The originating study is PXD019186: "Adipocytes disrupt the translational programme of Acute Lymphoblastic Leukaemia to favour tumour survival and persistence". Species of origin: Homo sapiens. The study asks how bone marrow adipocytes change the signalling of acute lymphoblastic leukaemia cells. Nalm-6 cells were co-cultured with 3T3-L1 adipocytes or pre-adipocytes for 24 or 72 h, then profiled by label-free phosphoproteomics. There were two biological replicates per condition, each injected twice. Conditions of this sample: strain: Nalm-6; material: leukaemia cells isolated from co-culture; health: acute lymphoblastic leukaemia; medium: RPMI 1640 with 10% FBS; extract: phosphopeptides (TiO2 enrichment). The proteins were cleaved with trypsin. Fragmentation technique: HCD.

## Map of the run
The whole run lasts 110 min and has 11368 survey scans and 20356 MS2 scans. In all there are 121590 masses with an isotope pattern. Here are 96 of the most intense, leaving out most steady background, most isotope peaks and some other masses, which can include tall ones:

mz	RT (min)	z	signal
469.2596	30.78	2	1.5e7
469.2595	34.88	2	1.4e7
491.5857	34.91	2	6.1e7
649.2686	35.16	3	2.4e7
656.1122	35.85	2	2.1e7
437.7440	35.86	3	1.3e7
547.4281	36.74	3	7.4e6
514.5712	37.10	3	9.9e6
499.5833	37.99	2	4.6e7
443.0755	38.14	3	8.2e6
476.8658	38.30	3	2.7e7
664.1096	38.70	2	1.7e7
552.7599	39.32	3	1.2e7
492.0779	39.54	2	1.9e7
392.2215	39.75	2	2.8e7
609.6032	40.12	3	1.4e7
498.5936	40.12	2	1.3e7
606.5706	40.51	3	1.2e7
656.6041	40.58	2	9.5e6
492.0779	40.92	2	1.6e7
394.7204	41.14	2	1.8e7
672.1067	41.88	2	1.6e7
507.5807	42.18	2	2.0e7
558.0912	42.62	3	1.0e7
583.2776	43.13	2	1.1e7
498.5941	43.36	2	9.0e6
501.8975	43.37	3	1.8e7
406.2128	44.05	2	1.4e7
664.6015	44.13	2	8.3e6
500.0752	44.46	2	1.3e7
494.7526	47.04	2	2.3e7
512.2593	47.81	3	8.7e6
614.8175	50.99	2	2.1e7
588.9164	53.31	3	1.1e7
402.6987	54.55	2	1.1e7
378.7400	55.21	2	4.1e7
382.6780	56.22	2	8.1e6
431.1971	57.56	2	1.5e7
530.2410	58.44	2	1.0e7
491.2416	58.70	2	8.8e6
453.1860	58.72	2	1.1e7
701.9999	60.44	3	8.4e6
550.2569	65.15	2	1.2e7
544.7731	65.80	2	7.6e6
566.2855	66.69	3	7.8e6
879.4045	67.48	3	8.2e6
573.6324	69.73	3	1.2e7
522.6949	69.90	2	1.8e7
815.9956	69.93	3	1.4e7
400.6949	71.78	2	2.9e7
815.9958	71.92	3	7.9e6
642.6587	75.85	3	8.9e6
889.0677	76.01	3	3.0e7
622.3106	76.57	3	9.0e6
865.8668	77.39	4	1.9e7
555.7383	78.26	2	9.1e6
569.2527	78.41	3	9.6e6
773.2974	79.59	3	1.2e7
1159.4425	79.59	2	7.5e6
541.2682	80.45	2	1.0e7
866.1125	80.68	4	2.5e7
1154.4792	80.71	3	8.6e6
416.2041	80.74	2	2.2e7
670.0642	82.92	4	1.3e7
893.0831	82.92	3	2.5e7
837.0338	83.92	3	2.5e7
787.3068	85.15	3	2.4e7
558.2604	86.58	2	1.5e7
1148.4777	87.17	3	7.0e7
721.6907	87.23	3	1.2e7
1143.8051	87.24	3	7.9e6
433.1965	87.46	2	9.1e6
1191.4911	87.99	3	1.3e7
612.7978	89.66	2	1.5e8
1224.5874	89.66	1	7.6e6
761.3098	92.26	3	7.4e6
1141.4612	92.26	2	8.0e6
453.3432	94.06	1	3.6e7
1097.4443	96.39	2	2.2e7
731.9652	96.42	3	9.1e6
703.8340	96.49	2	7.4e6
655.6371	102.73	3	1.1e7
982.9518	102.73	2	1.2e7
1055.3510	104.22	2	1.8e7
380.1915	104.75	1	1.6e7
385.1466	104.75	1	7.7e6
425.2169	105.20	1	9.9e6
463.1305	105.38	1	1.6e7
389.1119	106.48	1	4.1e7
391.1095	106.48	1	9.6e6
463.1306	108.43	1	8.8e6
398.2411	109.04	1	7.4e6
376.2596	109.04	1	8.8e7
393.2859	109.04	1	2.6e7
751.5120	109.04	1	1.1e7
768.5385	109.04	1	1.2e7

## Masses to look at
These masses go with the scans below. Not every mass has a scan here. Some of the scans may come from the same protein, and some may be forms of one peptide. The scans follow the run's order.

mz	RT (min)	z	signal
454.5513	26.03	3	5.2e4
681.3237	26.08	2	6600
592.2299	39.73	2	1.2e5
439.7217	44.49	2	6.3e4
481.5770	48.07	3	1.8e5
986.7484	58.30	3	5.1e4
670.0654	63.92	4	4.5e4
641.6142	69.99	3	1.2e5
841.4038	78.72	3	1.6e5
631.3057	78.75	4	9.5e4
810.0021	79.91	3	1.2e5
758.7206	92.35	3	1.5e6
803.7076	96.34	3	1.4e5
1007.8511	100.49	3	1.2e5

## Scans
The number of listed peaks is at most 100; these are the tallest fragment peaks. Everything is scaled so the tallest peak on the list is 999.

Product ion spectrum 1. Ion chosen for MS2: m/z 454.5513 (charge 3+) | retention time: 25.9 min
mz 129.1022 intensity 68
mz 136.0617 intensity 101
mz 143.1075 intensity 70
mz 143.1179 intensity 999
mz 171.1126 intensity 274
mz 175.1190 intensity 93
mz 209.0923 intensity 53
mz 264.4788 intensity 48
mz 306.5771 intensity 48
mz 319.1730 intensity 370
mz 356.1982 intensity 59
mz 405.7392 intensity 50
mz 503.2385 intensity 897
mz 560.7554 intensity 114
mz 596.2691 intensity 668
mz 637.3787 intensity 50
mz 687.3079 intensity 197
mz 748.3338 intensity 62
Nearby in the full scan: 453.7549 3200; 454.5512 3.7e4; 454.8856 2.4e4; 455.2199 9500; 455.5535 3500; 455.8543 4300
Match: AVADTRDQADGSR
Chance of being right: 99%
Protein: Polymeric immunoglobulin receptor (PIGR, P01833)
Fragment ions: a2 (143.1179); b2 (171.1126); y1 (175.1190); y4-NH3++ (209.0923); y3 (319.1730); y9++ (503.2385); y10++ (560.7554); y11++ (596.2691)

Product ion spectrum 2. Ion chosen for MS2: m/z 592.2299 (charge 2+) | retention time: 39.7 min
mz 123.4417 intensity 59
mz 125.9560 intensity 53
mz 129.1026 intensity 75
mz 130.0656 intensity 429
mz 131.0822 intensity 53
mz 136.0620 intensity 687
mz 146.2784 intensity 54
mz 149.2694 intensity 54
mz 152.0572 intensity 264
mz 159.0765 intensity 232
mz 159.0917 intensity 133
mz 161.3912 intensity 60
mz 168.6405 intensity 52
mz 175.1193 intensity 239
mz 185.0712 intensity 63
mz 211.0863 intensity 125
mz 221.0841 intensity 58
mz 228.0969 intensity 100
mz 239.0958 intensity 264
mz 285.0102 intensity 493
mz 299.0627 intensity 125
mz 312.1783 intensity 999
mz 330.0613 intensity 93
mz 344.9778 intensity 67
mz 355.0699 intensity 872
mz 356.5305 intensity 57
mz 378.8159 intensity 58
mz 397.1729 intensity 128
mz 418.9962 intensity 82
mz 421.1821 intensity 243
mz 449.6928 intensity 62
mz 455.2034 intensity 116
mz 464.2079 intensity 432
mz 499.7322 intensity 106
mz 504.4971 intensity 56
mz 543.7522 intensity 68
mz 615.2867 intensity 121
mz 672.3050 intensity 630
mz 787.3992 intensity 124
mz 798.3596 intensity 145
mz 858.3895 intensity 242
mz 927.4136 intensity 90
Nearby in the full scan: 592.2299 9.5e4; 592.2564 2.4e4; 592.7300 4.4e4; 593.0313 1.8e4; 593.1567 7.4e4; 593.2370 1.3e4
Match: SAS[Phospho]WGSTDHR
Chance of being right: 99%
Protein: Protein FAM117A (FAM117A, Q9C073)
Fragment ions: a2 (131.0822); b2 (159.0765); immonium W (159.0917); y1 (175.1193); b3-H3PO4 (228.0969); y2 (312.1783); y7-NH3++ (421.1821); y8-H3PO4++ (464.2079); y9-H3PO4++ (499.7322); y5 (615.2867); y6 (672.3050); y7 (858.3895); y8-H3PO4 (927.4136)

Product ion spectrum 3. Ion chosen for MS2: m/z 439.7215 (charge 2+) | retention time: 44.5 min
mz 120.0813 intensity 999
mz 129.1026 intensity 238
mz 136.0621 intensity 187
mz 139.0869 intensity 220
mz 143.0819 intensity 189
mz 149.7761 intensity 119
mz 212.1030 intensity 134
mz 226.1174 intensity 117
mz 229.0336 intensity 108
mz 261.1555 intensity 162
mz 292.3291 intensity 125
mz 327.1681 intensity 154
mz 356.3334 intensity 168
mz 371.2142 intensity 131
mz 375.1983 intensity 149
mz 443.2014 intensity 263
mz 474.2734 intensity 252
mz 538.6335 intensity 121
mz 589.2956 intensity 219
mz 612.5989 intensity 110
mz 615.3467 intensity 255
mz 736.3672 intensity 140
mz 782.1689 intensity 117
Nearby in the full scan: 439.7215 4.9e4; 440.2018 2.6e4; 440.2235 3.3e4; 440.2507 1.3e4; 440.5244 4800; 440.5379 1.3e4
Match: AAFDVNNK
Chance of being right: 99%
Protein: Breakpoint cluster region protein (BCR, P11274)
Fragment ions: immonium F (120.0813); y1-H2O (129.1026); b2 (143.0819); y2 (261.1555); y3 (375.1983); y4 (474.2734); y5 (589.2956); y6 (736.3672)

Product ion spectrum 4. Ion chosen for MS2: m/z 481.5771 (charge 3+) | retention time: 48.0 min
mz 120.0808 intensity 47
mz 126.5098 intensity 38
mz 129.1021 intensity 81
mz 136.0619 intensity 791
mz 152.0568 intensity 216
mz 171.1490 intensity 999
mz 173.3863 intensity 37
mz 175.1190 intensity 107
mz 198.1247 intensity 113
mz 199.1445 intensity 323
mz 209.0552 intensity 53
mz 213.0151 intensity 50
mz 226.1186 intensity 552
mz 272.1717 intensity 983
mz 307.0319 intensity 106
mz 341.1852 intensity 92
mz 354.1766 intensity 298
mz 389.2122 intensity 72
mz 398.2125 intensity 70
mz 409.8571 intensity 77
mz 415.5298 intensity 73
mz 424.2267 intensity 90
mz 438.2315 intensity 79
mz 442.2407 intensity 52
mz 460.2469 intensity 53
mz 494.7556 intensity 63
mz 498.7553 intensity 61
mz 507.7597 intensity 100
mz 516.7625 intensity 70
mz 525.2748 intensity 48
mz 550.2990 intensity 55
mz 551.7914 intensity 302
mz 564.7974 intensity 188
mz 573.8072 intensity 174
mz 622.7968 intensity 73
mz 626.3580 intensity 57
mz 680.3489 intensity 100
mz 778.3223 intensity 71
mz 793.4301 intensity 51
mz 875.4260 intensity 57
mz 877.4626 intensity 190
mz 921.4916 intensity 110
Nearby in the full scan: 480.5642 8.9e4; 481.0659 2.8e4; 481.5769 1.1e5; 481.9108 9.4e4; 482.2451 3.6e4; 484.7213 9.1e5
Match: VVPQQITHTS[Phospho]PR
Chance of being right: 60%
Alternative assignments: VVPQQIT[Phospho]HTSPR, probability 35%; VVPQQITHT[Phospho]SPR, probability 5%
Protein: Histone deacetylase complex subunit SAP130 (SAP130, Q9H0E3)
Fragment ions under the best match: a2 (171.1490); y1 (175.1190); int PQ-CO (198.1247); b2 (199.1445); int PQ (226.1186); y2 (272.1717); int PQQ (354.1766); y10+++ (415.5298); y4-H3PO4 (442.2407); y9-H3PO4++ (525.2748); y10-H3PO4++ (573.8072); y10++ (622.7968); y6-H3PO4 (680.3489); y6 (778.3223); y7-H3PO4 (793.4301); y8-H3PO4 (921.4916)

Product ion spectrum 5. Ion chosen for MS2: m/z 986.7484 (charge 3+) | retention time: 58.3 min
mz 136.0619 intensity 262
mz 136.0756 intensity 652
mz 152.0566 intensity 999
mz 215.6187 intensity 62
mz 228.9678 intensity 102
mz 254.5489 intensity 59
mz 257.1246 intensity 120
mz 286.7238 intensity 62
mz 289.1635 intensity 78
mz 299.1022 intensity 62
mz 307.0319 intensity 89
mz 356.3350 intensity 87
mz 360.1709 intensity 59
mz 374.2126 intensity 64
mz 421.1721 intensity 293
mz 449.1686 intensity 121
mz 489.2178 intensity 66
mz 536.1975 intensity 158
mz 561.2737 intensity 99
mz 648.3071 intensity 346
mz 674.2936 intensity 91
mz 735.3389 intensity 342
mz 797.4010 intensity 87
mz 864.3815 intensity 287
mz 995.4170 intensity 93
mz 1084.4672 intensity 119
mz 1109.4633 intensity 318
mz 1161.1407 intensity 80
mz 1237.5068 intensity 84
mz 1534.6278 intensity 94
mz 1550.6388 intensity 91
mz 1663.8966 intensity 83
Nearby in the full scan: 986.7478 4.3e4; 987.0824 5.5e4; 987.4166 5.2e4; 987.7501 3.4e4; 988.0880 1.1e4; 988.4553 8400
Match: [Gln->pyro-Glu]-QSSYSQQPYNNQGQQQNMESSGSQGGR
Chance of being right: 90%
Protein: TATA-binding protein-associated factor 2N (TAF15, Q92804)
Fragment ions: immonium Y (136.0756); int QQ (257.1246); y3 (289.1635); a4 (421.1721); b4 (449.1686); b5 (536.1975); y6 (561.2737); y7 (648.3071); y13-H2O++ (674.2936); y8 (735.3389); y9 (864.3815); y10 (995.4170); y11 (1109.4633); y12 (1237.5068)

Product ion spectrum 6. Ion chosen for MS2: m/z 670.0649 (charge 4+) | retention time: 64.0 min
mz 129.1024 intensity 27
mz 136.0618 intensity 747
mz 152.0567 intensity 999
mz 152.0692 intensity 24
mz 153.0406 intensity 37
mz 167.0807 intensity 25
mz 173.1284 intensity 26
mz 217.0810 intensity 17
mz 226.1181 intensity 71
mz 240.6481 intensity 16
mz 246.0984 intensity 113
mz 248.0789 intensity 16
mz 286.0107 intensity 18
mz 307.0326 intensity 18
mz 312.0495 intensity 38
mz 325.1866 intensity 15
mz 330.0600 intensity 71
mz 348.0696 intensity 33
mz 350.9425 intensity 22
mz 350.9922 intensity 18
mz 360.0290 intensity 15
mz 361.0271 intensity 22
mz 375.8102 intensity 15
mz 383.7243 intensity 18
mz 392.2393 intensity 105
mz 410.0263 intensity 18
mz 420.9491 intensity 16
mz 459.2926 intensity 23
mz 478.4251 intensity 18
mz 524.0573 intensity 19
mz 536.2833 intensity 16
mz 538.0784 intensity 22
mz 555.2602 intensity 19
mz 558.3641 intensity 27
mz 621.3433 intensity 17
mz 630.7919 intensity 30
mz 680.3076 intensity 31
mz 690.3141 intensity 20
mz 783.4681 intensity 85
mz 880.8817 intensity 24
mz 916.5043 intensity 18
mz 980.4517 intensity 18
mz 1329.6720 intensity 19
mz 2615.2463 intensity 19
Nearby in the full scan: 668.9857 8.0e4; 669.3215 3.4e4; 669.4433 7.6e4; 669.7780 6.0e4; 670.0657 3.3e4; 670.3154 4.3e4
Match: TDSQSVRHS[Phospho]PIAPSS[Phospho]PSPQVLAQK
Chance of being right: 25%
Alternative assignments: TDSQSVRHS[Phospho]PIAPSSPS[Phospho]PQVLAQK, probability 20%; TDS[Phospho]QSVRHSPIAPSS[Phospho]PSPQVLAQK, probability 10%; TDS[Phospho]QSVRHSPIAPSSPS[Phospho]PQVLAQK, probability 5%
Protein: Inner centromere protein (INCENP, Q9NQS7), if the peptide is right
Fragment ions under the best match: y1-H2O (129.1024); b2 (217.0810); y7-NH3++ (383.7243); y7++ (392.2393); y4 (459.2926); y5 (558.3641); b12++ (680.3076); y7 (783.4681); b9-H3PO4 (980.4517)

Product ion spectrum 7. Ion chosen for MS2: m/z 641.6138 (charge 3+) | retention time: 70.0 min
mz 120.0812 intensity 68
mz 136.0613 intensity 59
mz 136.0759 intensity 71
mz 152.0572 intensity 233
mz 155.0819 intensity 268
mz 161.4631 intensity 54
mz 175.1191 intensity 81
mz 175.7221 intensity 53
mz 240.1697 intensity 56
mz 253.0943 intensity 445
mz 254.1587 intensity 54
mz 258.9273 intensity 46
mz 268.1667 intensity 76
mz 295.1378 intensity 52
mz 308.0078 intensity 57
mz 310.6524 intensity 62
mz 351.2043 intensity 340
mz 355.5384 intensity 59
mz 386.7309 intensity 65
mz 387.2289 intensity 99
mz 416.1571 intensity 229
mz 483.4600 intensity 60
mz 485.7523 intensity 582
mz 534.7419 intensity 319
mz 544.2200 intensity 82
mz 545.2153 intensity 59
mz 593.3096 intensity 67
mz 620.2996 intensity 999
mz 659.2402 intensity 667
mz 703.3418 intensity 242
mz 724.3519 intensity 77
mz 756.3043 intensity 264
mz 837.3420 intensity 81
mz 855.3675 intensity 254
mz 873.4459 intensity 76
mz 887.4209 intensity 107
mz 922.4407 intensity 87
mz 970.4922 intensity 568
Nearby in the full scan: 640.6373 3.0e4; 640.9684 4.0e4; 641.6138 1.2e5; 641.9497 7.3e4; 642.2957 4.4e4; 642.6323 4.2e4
Match: DHYQDPVPGIT[Phospho]PSSSSR
Chance of being right: 99%
Protein: Transcription elongation factor SPT6 (SUPT6H, Q7KZ85)
Fragment ions: immonium Y (136.0759); int PG (155.0819); y1 (175.1191); b2 (253.0943); int PGI (268.1667); y6++ (310.6524); int PVPG (351.2043); b3 (416.1571); y10-H3PO4++ (485.7523); y10++ (534.7419); b4 (544.2200); y6 (620.2996); b5 (659.2402); y7-H3PO4 (703.3418); b6 (756.3043); b7-H2O (837.3420); b7 (855.3675); y9-H3PO4 (873.4459); y10-H3PO4 (970.4922)

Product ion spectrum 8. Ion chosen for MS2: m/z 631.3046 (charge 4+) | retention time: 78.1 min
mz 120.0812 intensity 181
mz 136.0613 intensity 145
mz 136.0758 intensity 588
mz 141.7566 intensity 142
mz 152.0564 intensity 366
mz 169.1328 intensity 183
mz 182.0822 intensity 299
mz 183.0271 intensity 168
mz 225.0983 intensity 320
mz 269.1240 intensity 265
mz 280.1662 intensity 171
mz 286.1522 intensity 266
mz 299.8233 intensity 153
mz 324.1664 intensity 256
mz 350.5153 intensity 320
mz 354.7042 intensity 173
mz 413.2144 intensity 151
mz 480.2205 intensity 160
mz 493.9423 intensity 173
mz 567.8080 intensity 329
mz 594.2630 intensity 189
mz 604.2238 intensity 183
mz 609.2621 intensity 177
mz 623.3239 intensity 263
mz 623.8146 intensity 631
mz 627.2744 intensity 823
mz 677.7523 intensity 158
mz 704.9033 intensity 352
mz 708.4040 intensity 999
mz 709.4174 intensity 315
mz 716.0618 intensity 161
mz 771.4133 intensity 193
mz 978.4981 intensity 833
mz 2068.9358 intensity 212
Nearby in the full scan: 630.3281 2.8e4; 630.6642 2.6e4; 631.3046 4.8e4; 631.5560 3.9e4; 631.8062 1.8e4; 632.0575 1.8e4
Match: SHVSSEPYEPIS[Phospho]PPQVPVVHEK
Chance of being right: 85%
Protein: Nuclear receptor corepressor 1 (NCOR1, O75376)
Fragment ions: immonium Y (136.0758); b2 (225.0983); b3 (324.1664); y6++ (354.7042); y3 (413.2144); b5-H2O (480.2205); b6-H2O (609.2621); b6 (627.2744); y13-H3PO4++ (704.9033); y6 (708.4040)

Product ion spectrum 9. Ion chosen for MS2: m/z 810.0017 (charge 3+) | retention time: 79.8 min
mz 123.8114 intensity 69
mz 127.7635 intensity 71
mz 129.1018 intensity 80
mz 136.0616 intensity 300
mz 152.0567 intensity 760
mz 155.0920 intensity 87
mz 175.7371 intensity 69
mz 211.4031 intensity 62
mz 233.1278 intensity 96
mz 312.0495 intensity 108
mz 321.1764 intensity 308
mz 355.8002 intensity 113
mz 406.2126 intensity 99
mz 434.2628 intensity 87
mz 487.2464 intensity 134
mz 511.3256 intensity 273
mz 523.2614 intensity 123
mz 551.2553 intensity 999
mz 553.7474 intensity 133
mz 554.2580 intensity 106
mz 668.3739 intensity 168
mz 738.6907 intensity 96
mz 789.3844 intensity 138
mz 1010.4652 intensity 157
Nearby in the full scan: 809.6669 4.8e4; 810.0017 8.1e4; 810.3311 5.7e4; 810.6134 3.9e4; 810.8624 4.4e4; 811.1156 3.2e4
Match: HQDGLPYIDDS[Phospho]PSSS[Phospho]PHLSSK via the M+1 peak
Chance of being right: 50%
Alternative assignments: HQDGLPYIDDS[Phospho]PS[Phospho]SSPHLSSK via the M+1 peak, probability 15%; HQDGLPYIDDS[Phospho]PSS[Phospho]SPHLSSK via the M+1 peak, probability 15%; HQDGLPY[Phospho]IDDSPSSS[Phospho]PHLSSK via the M+1 peak, probability 5%
Protein: Breakpoint cluster region protein (BCR, P11274), if the peptide is right
Fragment ions under the best match: y1-H2O (129.1018); y3 (321.1764); y4 (434.2628); a5 (523.2614); b5 (551.2553); y10++ (553.7474); y6 (668.3739)

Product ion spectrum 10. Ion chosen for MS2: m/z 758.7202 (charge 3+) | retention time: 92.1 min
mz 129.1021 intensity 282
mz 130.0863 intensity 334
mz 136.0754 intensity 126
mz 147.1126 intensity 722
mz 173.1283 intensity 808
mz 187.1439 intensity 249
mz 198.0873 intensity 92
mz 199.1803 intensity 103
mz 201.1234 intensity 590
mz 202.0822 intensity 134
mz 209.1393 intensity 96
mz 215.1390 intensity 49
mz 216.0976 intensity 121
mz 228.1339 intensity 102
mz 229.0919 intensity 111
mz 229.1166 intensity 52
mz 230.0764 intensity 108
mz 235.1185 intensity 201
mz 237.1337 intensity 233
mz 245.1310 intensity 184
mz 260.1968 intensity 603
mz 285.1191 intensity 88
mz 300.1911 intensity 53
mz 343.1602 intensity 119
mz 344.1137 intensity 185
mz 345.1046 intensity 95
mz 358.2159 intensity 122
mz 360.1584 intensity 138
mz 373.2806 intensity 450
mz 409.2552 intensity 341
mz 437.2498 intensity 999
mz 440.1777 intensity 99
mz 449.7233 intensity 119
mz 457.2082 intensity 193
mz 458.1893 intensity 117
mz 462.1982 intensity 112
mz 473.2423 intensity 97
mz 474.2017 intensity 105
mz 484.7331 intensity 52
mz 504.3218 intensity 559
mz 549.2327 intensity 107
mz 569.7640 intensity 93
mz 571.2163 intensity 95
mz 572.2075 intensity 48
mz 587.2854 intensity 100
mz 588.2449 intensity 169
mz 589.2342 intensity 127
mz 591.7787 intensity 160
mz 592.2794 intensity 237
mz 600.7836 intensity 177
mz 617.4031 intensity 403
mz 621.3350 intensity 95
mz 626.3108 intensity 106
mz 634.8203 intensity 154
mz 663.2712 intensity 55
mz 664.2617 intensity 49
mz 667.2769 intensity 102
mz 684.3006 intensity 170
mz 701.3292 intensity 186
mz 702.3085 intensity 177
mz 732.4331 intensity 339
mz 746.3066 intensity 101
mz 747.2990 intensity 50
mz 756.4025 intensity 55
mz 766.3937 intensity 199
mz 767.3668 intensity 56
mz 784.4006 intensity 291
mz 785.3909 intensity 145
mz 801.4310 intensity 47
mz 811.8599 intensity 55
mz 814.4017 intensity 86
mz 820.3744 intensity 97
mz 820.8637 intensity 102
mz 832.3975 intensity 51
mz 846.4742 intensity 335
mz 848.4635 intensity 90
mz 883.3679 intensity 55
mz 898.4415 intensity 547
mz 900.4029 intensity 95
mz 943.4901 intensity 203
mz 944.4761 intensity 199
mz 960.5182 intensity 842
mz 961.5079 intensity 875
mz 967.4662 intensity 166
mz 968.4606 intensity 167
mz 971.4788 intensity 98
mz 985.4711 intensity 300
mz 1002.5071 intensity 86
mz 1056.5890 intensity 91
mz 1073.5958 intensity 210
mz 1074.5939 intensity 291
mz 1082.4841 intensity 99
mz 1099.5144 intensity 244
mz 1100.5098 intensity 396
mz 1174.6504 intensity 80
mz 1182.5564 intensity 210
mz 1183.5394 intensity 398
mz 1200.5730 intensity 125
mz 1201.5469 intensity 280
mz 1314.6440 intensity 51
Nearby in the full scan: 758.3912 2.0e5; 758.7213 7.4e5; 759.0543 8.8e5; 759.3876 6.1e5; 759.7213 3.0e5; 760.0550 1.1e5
Match: unidentified

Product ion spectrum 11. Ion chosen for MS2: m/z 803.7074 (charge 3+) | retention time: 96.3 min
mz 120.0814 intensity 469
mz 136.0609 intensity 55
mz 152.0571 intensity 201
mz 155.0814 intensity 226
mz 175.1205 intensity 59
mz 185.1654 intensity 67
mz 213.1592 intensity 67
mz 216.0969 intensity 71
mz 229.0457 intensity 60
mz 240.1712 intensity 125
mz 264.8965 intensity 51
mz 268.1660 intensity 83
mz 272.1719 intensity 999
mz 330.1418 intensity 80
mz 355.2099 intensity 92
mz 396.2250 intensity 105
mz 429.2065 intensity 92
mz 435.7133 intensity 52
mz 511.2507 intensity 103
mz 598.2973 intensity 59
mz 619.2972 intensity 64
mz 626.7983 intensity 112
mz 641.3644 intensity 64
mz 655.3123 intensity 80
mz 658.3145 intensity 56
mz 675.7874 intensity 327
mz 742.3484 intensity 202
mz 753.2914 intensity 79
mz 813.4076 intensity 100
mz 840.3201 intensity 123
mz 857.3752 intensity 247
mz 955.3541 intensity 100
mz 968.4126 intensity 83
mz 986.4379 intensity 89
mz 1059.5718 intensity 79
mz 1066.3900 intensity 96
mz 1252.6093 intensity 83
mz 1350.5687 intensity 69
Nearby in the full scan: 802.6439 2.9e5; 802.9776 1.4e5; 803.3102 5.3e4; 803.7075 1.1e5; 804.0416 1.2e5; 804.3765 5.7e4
Match: IVSQNVGDVFPGIQDSGQDT[Phospho]PR
Chance of being right: 99%
Protein: Zinc finger and BTB domain-containing protein 20 (ZBTB20, Q9HC78)
Fragment ions: immonium F (120.0814); int PG (155.0814); y1 (175.1205); a2 (185.1654); b2 (213.1592); int SQ (216.0969); int PGI (268.1660); y2 (272.1719); int SQN (330.1418); y3-H3PO4 (355.2099); int PGIQ (396.2250); int VSQN (429.2065); int PGIQD (511.2507); y5-H3PO4 (598.2973); y12-H3PO4++ (626.7983); b6 (641.3644); y6-H3PO4 (655.3123); y12++ (675.7874); y7-H3PO4 (742.3484); y6 (753.2914); b8 (813.4076); y7 (840.3201); y8-H3PO4 (857.3752); y8 (955.3541); y9-NH3 (1066.3900); y12-H3PO4 (1252.6093); y12 (1350.5687)

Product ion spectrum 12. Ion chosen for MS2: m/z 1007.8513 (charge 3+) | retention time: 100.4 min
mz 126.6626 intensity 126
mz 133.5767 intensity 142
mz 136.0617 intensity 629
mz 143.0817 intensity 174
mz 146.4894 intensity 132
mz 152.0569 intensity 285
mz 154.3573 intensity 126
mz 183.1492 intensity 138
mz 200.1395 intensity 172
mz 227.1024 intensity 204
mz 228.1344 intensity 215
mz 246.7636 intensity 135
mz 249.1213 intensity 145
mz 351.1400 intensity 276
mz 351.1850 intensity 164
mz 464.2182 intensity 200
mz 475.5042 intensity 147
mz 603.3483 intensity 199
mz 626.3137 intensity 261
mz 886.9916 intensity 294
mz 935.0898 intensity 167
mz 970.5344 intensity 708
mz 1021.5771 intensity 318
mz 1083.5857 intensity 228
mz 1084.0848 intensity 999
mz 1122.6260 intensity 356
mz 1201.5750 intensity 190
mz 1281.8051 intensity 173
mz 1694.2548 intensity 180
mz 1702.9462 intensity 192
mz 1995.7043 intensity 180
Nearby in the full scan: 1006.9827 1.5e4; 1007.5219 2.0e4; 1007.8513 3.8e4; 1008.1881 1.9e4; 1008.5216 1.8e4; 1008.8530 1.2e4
Match: AAESLTAIPEPAS[Phospho]PQLLETPIHASQIQK via the M+1 peak
Chance of being right: 90%
Protein: Mediator of DNA damage checkpoint protein 1 (MDC1, Q14676)
Fragment ions: b2 (143.0817); y5 (603.3483); b7-H2O (626.3137); y18-H3PO4++ (970.5344); y9 (1021.5771); y20-H3PO4++ (1083.5857); y20-H3PO4++ iso1 (1084.0848); y10 (1122.6260); y15 (1702.9462)

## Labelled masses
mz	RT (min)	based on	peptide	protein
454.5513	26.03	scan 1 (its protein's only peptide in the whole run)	AVADTRDQADGSR	PIGR (rests on one peptide)
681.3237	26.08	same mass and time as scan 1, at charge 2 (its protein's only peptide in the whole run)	AVADTRDQADGSR	PIGR (rests on one peptide)
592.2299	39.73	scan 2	SAS[Phospho]WGSTDHR	FAM117A
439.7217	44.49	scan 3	AAFDVNNK	BCR
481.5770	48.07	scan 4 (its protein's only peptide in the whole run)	VVPQQITHTS[Phospho]PR (site uncertain)	SAP130 (rests on one peptide)
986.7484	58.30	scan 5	[Gln->pyro-Glu]-QSSYSQQPYNNQGQQQNMESSGSQGGR	TAF15
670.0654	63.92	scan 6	TDSQSVRHS[Phospho]PIAPSS[Phospho]PSPQVLAQK (only a guess)	INCENP, if the peptide is right
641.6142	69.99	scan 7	DHYQDPVPGIT[Phospho]PSSSSR	SUPT6H
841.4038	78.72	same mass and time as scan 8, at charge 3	SHVSSEPYEPIS[Phospho]PPQVPVVHEK	NCOR1
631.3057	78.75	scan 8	SHVSSEPYEPIS[Phospho]PPQVPVVHEK	NCOR1
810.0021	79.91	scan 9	HQDGLPYIDDS[Phospho]PSSS[Phospho]PHLSSK via the M+1 peak (only a guess)	BCR, if the peptide is right
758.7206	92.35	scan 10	unknown	-
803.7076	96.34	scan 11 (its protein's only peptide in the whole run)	IVSQNVGDVFPGIQDSGQDT[Phospho]PR	ZBTB20 (rests on one peptide)
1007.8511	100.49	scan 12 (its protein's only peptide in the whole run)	AAESLTAIPEPAS[Phospho]PQLLETPIHASQIQK via the M+1 peak	MDC1 (rests on one peptide)